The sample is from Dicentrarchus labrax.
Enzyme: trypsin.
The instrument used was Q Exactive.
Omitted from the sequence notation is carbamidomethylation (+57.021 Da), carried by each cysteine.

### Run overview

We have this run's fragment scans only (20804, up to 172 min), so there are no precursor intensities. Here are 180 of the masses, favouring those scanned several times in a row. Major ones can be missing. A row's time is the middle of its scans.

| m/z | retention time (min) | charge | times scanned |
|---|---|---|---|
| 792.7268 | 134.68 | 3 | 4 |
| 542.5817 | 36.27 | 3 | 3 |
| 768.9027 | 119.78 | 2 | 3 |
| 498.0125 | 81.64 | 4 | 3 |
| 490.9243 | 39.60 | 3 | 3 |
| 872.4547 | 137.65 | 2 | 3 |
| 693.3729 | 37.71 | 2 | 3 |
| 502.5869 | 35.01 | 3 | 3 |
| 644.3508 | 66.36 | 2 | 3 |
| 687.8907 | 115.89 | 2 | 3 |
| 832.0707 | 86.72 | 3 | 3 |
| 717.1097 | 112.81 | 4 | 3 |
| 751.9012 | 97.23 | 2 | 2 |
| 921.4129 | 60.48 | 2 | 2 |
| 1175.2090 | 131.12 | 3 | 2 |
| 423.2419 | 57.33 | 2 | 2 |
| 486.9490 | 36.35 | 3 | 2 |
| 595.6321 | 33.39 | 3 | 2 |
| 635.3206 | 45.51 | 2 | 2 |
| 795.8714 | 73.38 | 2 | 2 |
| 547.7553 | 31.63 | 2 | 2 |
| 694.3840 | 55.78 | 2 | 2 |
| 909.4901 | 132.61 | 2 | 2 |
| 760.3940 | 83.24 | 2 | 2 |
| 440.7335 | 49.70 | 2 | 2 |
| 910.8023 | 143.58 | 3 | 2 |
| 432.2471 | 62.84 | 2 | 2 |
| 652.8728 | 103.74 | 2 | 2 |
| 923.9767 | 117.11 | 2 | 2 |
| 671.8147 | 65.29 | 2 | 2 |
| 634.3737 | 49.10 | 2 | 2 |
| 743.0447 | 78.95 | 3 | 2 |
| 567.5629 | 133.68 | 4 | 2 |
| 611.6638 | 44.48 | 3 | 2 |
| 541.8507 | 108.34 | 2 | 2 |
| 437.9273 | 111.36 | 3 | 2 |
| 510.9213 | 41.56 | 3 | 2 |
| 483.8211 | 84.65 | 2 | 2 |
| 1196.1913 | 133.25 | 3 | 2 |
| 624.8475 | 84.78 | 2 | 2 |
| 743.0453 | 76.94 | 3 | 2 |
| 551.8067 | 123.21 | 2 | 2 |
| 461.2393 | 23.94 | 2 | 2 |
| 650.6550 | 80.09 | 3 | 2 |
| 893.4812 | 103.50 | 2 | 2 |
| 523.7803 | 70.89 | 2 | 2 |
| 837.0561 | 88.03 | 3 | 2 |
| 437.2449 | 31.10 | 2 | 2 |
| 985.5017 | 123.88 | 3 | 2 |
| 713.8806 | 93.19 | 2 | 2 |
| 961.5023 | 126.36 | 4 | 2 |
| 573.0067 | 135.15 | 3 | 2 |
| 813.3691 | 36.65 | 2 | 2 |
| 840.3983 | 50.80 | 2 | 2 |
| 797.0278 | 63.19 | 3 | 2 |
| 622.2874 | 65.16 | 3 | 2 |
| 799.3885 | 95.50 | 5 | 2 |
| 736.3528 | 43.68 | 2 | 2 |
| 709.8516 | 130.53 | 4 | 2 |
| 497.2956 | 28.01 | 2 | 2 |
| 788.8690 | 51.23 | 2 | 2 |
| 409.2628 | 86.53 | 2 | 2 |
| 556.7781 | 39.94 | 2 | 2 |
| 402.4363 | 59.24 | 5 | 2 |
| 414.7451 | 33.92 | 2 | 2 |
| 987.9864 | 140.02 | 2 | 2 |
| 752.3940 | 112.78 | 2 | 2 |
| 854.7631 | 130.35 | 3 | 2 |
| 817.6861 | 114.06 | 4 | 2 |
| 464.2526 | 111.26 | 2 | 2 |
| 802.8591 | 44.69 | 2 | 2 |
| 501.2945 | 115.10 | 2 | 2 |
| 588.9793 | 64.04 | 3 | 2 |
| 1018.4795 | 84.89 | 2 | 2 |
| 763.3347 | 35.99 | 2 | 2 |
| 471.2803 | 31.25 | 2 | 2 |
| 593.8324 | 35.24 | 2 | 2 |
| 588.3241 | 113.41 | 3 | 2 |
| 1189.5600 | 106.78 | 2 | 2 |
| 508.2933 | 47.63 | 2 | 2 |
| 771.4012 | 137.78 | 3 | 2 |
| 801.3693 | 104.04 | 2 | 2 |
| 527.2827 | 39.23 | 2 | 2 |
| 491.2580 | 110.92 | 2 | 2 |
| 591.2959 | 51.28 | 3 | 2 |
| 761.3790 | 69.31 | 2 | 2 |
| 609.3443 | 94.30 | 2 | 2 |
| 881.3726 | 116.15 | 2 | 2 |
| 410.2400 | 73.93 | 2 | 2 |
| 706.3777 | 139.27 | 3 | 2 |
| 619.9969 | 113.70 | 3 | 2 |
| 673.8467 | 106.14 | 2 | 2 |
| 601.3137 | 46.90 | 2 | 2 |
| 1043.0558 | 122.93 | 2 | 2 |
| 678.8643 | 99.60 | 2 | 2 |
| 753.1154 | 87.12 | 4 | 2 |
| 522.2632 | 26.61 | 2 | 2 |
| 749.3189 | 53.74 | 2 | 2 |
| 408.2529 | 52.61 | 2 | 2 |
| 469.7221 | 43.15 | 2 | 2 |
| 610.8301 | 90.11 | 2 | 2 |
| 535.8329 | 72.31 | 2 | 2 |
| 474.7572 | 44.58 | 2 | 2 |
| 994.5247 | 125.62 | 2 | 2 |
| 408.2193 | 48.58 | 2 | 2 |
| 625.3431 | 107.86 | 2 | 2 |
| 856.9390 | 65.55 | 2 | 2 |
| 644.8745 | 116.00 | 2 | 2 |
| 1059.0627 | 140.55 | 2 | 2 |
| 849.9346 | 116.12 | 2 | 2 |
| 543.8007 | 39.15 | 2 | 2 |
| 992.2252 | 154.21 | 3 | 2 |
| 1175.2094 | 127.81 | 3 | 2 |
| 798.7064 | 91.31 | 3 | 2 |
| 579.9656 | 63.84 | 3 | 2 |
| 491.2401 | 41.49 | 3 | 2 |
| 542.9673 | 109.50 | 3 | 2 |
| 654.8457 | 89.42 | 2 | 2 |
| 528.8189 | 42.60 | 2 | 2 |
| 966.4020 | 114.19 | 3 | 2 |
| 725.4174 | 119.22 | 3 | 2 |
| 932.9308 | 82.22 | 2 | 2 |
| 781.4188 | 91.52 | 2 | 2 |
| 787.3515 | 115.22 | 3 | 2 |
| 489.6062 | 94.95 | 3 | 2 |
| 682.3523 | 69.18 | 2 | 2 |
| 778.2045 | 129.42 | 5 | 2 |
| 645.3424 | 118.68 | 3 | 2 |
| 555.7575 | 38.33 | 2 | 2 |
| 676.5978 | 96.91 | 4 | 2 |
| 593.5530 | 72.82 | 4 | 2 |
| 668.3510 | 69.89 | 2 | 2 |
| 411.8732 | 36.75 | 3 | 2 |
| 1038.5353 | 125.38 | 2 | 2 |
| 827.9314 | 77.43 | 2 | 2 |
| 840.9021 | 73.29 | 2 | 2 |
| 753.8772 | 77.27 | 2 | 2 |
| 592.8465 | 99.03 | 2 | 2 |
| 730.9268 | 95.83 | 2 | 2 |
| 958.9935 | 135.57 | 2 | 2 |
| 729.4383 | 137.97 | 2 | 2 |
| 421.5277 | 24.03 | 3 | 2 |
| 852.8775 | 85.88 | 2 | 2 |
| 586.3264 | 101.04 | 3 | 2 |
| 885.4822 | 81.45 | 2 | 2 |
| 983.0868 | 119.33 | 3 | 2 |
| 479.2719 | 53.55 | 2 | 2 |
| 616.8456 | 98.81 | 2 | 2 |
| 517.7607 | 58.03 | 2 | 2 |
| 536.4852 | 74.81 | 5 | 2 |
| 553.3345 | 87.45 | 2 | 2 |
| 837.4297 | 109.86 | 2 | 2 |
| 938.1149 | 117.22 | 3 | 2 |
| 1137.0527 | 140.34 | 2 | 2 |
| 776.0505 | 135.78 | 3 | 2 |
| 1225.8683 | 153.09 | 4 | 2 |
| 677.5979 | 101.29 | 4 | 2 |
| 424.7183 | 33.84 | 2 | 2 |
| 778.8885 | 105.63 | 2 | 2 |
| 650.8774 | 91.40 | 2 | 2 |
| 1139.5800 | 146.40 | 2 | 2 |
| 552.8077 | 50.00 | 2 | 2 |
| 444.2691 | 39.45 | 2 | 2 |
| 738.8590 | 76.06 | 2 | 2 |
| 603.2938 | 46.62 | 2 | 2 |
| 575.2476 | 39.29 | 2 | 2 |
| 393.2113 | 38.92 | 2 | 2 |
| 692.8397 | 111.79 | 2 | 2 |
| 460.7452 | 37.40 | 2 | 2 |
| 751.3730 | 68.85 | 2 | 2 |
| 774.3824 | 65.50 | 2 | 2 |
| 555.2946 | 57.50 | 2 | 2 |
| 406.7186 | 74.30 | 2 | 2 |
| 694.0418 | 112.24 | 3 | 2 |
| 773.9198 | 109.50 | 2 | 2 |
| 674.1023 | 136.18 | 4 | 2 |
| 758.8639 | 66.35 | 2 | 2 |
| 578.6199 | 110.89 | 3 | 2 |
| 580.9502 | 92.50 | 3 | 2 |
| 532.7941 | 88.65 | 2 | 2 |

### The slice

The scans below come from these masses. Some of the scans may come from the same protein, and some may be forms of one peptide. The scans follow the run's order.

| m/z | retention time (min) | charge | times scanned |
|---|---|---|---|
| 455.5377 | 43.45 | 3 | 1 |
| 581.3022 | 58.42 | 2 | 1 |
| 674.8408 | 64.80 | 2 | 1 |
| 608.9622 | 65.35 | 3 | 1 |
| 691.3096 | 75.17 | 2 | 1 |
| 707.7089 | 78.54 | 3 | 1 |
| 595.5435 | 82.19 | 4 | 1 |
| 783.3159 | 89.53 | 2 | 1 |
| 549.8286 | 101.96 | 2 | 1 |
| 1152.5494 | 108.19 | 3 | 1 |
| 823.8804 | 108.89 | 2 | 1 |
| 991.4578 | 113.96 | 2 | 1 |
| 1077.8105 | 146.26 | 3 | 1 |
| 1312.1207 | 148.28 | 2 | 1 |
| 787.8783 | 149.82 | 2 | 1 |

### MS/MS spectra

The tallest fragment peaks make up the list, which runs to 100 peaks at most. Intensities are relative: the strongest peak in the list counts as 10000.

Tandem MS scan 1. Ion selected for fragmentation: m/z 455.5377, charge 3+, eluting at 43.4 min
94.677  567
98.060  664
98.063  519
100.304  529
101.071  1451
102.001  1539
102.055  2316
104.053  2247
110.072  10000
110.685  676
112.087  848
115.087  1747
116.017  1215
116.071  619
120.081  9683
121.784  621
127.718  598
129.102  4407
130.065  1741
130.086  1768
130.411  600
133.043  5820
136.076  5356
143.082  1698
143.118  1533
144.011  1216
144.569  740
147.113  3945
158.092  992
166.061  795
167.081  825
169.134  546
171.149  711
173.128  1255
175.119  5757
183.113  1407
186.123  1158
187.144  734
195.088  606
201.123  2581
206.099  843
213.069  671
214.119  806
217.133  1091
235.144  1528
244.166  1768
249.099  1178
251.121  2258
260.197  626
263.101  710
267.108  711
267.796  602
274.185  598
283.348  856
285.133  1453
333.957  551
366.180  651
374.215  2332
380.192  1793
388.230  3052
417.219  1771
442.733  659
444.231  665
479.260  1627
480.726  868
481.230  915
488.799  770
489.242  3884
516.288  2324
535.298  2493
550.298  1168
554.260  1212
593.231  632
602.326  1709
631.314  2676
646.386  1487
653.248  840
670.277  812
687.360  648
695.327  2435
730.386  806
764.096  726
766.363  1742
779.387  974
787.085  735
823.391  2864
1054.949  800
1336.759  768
Potential peptides:
#1 CPFHGACFNVR (confidence 99%)
Source protein: Apoptosis inducing factor mitochondria associated 4 (aifm4, A0A8C4E667)
Peak assignments:
  110.072 Imm-H
  112.087 Imm-R-NH3
  120.081 Imm-F
  133.043 a1
  158.092 y1-NH3
  175.119 y1
  274.185 y2
  388.230 y3
  480.726 y8^2+
  481.230 y8^2+ isotope
  535.298 y4
  554.260 y9^2+
  670.277 b6
  695.327 y5
  766.363 y6
  823.391 y7

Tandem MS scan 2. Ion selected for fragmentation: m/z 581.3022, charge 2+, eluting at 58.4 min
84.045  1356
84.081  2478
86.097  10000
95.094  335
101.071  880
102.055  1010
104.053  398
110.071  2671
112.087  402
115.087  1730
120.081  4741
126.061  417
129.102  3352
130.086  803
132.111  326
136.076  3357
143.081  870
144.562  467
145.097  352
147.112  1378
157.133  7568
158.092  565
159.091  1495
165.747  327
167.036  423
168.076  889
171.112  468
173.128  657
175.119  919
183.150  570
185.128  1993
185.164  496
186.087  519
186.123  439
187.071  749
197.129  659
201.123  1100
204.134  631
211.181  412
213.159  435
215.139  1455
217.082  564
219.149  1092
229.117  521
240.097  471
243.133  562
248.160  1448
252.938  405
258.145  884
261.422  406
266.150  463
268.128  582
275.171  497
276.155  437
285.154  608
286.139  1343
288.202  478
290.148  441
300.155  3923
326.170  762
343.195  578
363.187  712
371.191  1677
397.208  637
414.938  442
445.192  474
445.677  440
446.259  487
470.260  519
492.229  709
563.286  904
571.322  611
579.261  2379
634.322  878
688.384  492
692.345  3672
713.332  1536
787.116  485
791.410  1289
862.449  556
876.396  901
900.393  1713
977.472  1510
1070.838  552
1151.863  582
Potential peptides:
#1 ALDAVLSEDTK (confidence 99%)
Source protein: HBS1-like protein (A0A8C4E673)
Peak assignments:
  84.045 Imm-E-H2O
  84.081 Imm-K-NH3
  86.097 Imm-L/I
  102.055 Imm-E
  129.102 y1-H2O
  130.086 y1-NH3
  147.112 y1
  157.133 a2
  185.128 b2
  248.160 y2
  286.139 DAV internal
  300.155 b3
  343.195 a4
  363.187 y3
  371.191 b4
  445.192 LSED internal
  470.260 b5
  492.229 y4
  579.261 y5
  692.345 y6
  791.410 y7
  862.449 y8
  977.472 y9

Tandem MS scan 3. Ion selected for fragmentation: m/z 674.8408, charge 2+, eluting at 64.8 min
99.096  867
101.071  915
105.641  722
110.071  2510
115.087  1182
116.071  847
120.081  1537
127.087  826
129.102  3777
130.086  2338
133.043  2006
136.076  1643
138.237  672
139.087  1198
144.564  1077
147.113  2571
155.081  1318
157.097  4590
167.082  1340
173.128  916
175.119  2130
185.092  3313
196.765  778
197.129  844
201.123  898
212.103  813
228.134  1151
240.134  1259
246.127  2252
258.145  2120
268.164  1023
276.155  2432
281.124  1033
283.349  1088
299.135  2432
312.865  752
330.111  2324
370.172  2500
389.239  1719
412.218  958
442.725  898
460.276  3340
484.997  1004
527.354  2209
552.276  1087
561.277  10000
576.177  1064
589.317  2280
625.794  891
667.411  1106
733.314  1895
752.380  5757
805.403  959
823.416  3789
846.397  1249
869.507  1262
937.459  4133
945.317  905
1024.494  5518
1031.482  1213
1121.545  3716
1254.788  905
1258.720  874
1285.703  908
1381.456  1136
Potential peptides:
#1 GGLPSNAYEAIEK (confidence 99%)
Source protein: Cathepsin F (ctsf, A0A8C4E1G5)
Peak assignments:
  129.102 y1-H2O
  130.086 y1-NH3
  136.076 Imm-Y
  147.113 y1
  157.097 PS-CO internal
  167.082 PS-H2O internal
  185.092 PS internal
  228.134 b3
  258.145 y2-H2O
  268.164 GLP internal
  276.155 y2
  281.124 PSN-H2O internal
  299.135 PSN internal
  370.172 PSNA internal
  389.239 y3
  412.218 b5
  460.276 y4
  552.276 y10-H2O^2+
  561.277 y10^2+
  589.317 y5
  752.380 y6
  805.403 y7-H2O
  823.416 y7
  937.459 y8
  1024.494 y9
  1121.545 y10

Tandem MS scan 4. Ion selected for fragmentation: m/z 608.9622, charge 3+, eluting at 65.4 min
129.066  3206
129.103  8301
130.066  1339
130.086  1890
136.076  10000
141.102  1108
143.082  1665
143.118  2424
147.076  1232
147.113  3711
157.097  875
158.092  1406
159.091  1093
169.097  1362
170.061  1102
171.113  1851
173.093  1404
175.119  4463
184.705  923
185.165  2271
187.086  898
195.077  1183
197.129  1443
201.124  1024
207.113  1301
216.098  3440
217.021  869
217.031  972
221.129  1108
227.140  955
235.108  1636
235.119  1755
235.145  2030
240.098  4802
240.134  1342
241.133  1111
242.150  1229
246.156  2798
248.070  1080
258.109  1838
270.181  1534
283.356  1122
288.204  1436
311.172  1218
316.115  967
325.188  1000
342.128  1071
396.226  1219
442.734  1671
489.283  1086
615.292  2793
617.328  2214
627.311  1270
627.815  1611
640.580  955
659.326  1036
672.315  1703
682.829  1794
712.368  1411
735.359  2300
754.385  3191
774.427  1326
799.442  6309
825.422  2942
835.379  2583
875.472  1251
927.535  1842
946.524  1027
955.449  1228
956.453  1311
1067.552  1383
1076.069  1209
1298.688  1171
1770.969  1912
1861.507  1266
Potential peptides:
#1 EQVSQGEELAHEIEAR (confidence 99%)
Source protein: Rho GTPase-activating protein 35 (arhgap35a, A0A8C4GEF6)
Peak assignments:
  158.092 y1-NH3
  175.119 y1
  240.098 b2-H2O
  246.156 y2
  258.109 b2
  617.328 y5
  627.311 y11^2+
  627.815 y11^2+ isotope
  682.829 y12-NH3^2+
  754.385 y6
  825.422 y7
  1067.552 y9

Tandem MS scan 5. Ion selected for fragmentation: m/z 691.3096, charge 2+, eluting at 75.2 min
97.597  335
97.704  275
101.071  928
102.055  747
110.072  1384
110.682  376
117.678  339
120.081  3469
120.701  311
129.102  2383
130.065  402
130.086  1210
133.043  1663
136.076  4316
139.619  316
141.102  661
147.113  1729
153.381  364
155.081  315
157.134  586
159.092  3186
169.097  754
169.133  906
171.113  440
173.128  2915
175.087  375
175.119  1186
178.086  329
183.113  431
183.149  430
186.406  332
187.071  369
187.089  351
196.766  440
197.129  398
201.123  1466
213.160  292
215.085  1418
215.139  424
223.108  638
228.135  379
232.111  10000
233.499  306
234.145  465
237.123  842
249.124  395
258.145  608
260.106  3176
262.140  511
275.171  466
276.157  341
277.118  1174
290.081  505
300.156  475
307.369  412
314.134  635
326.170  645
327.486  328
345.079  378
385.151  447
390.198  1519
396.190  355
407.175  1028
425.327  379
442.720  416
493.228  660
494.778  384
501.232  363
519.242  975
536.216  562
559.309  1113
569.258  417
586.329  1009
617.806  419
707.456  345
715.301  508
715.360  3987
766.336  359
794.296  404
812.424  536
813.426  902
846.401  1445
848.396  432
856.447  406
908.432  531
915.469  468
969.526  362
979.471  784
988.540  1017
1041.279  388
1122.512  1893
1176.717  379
Potential peptides:
#1 CVFEMPVENEK (confidence 99%)
Source protein: VAMP associated protein B and C (VAPB, E6ZF23)
Peak assignments:
  102.055 Imm-E
  120.081 Imm-F
  129.102 y1-H2O
  130.086 y1-NH3
  133.043 a1
  147.113 y1
  232.111 a2
  258.145 y2-H2O
  260.106 b2
  276.157 y2
  326.170 PVE internal
  390.198 y3
  407.175 b3
  501.232 y4-H2O
  519.242 y4
  536.216 b4
  569.258 PVENE internal
  715.360 y6
  846.401 y7
  1122.512 y9

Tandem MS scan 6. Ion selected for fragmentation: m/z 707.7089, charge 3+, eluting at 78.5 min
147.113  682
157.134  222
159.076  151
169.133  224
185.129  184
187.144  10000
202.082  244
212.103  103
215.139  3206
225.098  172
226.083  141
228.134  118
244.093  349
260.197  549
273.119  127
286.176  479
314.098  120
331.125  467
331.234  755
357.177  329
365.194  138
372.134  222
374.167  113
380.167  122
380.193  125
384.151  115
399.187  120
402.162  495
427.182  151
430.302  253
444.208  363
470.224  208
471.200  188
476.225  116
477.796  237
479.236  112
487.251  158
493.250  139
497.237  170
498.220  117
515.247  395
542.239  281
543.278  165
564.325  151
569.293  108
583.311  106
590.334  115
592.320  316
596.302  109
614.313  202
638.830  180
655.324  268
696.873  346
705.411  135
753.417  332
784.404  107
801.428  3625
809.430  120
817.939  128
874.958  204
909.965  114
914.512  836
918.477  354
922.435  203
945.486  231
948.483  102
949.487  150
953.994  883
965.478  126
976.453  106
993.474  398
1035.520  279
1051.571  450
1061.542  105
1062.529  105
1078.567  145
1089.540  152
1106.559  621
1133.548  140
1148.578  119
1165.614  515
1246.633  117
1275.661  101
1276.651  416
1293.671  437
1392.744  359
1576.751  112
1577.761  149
Potential peptides: no confident match

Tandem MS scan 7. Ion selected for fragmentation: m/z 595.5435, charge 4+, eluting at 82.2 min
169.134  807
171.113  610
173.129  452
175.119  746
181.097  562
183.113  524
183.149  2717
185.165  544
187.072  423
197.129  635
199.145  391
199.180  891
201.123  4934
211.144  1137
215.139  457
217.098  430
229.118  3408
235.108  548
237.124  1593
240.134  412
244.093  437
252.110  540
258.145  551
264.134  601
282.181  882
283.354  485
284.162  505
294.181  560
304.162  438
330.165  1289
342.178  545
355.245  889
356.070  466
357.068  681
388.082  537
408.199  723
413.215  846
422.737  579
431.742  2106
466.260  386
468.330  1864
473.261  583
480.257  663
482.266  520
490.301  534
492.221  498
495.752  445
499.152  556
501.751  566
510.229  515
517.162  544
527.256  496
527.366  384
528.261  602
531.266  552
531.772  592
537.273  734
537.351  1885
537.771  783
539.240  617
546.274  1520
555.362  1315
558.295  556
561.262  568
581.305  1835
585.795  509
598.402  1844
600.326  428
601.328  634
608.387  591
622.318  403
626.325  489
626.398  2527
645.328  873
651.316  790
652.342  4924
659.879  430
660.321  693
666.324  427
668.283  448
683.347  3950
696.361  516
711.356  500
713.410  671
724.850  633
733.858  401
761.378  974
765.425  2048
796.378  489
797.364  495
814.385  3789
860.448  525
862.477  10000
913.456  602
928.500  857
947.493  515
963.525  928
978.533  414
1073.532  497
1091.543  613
Potential peptides: unassigned
Seems to contain ions of: DLTPLATAYAR (2+), giving y1 175.119, b2 229.118, b3 330.165, y4 480.257, y5 581.305, y6 652.342, y7 765.425, y8 862.477, y9 963.525

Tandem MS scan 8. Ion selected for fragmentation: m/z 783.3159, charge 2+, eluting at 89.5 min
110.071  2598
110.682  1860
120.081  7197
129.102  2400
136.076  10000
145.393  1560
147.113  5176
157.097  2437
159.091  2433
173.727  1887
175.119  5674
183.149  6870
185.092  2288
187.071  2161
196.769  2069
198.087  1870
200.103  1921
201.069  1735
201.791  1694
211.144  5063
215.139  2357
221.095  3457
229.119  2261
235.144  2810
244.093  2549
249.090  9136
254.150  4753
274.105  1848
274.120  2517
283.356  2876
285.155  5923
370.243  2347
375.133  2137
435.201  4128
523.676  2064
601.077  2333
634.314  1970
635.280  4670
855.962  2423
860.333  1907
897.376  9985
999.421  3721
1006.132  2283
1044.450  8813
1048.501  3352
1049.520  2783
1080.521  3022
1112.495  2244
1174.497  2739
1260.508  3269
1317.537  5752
Potential peptides:
#1 M[+15.9949]TGSEFDFAEMER (confidence 99%)
Source protein: Rab GDP dissociation inhibitor (A0A8C4NUK5)
Peak assignments:
  120.081 Imm-F
  175.119 y1
  185.092 b2-CH4SO
  221.095 a2
  249.090 b2
  274.105 GSE internal
  375.133 b4-H2O
  435.201 y3
  635.280 y5
  897.376 y7
  1044.450 y8
  1260.508 y10
  1317.537 y11

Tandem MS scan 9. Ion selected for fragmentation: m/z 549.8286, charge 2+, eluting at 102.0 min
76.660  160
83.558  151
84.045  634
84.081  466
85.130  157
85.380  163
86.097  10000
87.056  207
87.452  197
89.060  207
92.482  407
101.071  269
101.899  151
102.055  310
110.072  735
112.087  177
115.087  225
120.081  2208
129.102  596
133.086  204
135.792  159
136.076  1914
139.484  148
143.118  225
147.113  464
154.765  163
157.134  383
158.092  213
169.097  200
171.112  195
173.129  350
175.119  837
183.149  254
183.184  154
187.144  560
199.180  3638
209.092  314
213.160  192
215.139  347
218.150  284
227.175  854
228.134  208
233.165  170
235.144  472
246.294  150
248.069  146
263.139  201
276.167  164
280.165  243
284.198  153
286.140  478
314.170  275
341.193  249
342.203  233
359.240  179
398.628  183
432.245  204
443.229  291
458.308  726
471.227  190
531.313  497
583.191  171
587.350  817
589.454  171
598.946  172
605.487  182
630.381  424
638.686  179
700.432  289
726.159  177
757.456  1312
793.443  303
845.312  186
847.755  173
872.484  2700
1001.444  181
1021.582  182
Potential peptides:
#1 LLDGLEVIAR (confidence 99%)
Source protein: Protein FAM40A (strip1, A0A8C4DY36)
Peak assignments:
  84.045 Imm-E-H2O
  86.097 Imm-L/I
  102.055 Imm-E
  112.087 Imm-R-NH3
  143.118 GL-CO internal
  158.092 y1-NH3
  171.112 GL internal
  175.119 y1
  199.180 a2
  213.160 VI internal
  227.175 b2
  284.198 VIA internal
  286.140 LDG internal
  342.203 b3
  359.240 y3
  458.308 y4
  587.350 y5
  700.432 y6
  757.456 y7
  872.484 y8

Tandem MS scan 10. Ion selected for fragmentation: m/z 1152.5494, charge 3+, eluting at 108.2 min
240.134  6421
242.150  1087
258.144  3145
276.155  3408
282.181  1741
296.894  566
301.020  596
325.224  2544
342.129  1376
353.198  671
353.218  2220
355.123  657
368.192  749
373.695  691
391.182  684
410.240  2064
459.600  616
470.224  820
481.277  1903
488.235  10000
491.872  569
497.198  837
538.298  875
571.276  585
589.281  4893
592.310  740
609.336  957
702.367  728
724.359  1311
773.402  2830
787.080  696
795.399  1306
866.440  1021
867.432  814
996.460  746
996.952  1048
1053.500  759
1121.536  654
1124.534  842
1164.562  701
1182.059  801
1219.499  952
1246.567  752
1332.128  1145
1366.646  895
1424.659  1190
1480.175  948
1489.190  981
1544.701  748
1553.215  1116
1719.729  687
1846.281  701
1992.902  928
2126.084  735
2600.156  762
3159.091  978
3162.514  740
Potential peptides: none found

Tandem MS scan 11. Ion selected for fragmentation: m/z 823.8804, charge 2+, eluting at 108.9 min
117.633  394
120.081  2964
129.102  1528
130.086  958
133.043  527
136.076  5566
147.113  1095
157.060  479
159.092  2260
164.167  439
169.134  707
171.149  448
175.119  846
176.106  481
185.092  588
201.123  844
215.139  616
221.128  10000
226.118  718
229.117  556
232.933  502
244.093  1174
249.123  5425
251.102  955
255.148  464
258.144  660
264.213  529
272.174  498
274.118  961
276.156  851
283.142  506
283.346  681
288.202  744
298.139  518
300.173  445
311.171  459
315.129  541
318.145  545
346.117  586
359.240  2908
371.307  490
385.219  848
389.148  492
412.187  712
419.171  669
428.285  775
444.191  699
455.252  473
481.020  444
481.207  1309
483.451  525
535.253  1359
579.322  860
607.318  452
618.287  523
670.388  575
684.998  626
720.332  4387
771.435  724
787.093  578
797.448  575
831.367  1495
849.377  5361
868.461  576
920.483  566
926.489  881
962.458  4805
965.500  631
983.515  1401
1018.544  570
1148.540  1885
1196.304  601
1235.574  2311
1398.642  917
Potential peptides:
#1 TFYSWLEGQCVEK (confidence 99%)
Source protein: ERO1-like protein alpha (ero1a, A0A8C4HE41)
Peak assignments:
  120.081 Imm-F
  129.102 y1-H2O
  130.086 y1-NH3
  133.043 Imm-C(cam)
  136.076 Imm-Y
  147.113 y1
  159.092 Imm-W
  201.123 VE-CO internal
  221.128 a2
  229.117 VE internal
  249.123 b2
  251.102 YS internal
  258.144 y2-H2O
  272.174 WL-CO internal
  274.118 SW internal
  276.156 y2
  300.173 WL internal
  315.129 EGQ internal
  346.117 GQC internal
  389.148 CVE internal
  412.187 b3
  481.207 b4-H2O
  535.253 y4
  618.287 y10^2+
  720.332 y6
  831.367 y7-H2O
  849.377 y7
  962.458 y8
  1148.540 y9
  1235.574 y10
  1398.642 y11

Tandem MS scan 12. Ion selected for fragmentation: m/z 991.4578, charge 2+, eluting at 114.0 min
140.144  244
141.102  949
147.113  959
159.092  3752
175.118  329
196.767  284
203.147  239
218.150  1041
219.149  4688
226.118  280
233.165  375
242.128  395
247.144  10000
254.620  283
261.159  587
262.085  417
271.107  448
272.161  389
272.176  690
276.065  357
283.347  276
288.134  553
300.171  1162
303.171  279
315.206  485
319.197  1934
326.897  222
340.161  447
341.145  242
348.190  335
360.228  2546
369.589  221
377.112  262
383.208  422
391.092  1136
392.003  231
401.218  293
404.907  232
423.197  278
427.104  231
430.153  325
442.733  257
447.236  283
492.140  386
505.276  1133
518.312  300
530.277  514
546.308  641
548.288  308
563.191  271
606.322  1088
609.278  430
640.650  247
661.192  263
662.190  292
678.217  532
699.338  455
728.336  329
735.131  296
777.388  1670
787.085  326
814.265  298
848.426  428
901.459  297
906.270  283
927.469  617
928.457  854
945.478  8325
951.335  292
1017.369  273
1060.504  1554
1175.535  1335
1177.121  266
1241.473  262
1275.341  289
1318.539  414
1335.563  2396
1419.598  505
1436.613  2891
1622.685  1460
Potential peptides:
#1 VFIWTCDDPAGNTWTAK (confidence 99%)
Source protein: Protein SEC13 homolog (sec13, A0A8P4JZ75)
Peak assignments:
  147.113 y1
  159.092 Imm-W
  218.150 y2
  219.149 a2
  226.118 PAG internal
  233.165 FI-CO internal
  247.144 b2
  261.159 FI internal
  262.085 TC internal
  272.176 IW-CO internal
  276.065 CD internal
  288.134 WT internal
  300.171 IW internal
  319.197 y3
  340.161 PAGN internal
  341.145 DPAG internal
  360.228 b3
  377.112 TCD internal
  383.208 IWT-H2O internal
  391.092 CDD internal
  401.218 IWT internal
  447.236 FIW internal
  492.140 TCDD internal
  505.276 y4
  518.312 a4
  546.308 b4
  548.288 FIWT internal
  563.191 WTCD internal
  606.322 y5
  777.388 y7
  848.426 y8
  927.469 y9-H2O
  928.457 y9-NH3
  945.478 y9
  1060.504 y10
  1175.535 y11
  1318.539 y12-NH3
  1335.563 y12
  1436.613 y13
  1622.685 y14

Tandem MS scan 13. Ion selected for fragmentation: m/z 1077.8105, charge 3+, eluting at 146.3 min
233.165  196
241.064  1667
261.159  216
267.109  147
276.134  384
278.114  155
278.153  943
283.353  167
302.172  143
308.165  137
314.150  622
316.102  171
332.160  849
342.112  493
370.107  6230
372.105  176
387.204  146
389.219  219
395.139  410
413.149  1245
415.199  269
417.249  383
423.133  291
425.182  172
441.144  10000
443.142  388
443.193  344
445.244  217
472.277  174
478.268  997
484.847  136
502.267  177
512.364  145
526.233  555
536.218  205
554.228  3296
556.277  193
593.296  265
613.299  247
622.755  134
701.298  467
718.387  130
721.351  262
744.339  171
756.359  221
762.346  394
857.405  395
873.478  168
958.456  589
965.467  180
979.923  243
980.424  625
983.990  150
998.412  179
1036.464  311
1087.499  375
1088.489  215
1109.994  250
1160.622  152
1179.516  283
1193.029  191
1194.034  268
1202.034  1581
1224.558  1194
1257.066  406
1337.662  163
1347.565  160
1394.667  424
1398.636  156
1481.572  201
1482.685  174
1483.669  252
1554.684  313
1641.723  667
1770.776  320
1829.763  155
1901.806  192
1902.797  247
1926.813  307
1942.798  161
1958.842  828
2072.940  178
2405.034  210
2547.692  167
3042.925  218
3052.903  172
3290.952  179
Potential peptides: none found

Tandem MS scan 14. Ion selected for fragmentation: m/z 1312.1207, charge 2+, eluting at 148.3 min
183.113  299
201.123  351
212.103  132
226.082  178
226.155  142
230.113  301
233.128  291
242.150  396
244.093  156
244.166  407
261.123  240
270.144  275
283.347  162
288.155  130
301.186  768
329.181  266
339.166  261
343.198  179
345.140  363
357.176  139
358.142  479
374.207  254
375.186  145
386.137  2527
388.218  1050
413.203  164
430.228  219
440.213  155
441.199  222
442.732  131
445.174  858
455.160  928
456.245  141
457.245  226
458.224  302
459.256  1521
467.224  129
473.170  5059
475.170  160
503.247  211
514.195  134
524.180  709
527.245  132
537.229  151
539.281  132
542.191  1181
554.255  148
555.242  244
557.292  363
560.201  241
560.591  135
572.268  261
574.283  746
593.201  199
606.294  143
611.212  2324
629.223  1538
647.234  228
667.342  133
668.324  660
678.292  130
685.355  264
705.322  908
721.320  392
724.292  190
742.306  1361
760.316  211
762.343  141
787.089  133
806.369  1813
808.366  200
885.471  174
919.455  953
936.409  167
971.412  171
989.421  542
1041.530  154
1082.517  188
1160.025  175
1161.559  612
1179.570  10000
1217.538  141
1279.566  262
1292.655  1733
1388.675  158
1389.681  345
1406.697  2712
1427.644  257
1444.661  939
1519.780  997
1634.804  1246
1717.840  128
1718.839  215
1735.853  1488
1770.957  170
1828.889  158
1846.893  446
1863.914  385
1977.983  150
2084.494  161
Potential peptides: no reliable match

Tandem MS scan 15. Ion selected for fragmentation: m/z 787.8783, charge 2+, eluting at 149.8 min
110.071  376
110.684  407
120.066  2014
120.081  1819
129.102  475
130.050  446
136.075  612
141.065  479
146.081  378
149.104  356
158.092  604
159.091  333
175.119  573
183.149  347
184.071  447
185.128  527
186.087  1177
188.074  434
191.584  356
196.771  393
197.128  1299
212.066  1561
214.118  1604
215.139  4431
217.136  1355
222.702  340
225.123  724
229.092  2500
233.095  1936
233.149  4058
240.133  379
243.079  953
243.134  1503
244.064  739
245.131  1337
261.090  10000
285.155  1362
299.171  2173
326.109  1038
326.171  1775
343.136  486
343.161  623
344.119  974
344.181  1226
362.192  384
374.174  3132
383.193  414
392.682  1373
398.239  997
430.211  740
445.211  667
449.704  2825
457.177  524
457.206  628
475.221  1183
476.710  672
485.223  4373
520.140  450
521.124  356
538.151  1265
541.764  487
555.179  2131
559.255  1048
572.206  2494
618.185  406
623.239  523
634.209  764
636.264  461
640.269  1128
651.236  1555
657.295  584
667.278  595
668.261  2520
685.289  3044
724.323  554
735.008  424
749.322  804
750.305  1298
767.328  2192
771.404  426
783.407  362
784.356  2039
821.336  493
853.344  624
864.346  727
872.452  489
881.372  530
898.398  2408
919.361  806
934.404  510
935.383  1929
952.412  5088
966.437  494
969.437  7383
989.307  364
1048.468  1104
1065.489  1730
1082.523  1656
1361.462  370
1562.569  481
Potential peptides:
#1 NNNNDIVNAIMELT (confidence 99%)
Source protein: NAC-A/B domain-containing protein (naca, A0A8P4KR15)
Peak assignments:
  120.066 y1
  158.092 NA-CO internal
  185.128 AI internal
  186.087 NA internal
  212.066 b2-NH3
  214.118 VN internal
  215.139 y2-H2O
  217.136 IM-CO internal
  225.123 EL-H2O internal
  229.092 b2
  233.095 ME-CO internal
  233.149 y2
  243.079 ME-H2O internal
  243.134 EL internal
  245.131 IM internal
  261.090 ME internal
  285.155 VNA internal
  299.171 NAI internal
  326.109 b3-NH3
  343.136 b3
  343.161 NDI internal
  344.119 NND internal
  344.181 y3-H2O
  362.192 y3
  374.174 IME internal
  398.239 IVNA internal
  430.211 NAIM internal
  445.211 AIME internal
  457.177 b4
  457.206 NNDI internal
  475.221 y4-H2O
  555.179 b5-NH3
  572.206 b5
  657.295 a6
  667.278 b6-H2O
  668.261 b6-NH3
  685.289 b6
  767.328 b7-NH3
  784.356 b7
  872.452 y8-H2O
  881.372 b8-NH3
  898.398 b8
  952.412 b9-NH3
  969.437 b9
  1065.489 b10-NH3
  1082.523 b10

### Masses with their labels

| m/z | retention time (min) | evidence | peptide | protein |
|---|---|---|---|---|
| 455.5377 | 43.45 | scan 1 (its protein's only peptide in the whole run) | CPFHGACFNVR | aifm4 (rests on one peptide) |
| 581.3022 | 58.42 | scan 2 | ALDAVLSEDTK | HBS1-like protein (A0A8C4E673) |
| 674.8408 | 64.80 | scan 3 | GGLPSNAYEAIEK | ctsf |
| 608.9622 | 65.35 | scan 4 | EQVSQGEELAHEIEAR | arhgap35a |
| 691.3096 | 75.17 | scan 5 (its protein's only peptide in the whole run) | CVFEMPVENEK | VAPB (rests on one peptide) |
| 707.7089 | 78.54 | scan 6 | unassigned | - |
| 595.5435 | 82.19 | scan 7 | unassigned | - |
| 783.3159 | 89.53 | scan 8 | M[+15.9949]TGSEFDFAEMER | Rab GDP dissociation inhibitor (A0A8C4NUK5) |
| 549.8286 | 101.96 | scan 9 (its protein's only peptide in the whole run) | LLDGLEVIAR | strip1 (rests on one peptide) |
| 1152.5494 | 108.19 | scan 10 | unassigned | - |
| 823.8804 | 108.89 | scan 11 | TFYSWLEGQCVEK | ero1a |
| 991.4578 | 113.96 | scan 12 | VFIWTCDDPAGNTWTAK | sec13 |
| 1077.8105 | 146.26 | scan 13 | unassigned | - |
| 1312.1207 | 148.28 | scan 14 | unassigned | - |
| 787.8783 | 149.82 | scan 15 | NNNNDIVNAIMELT | naca |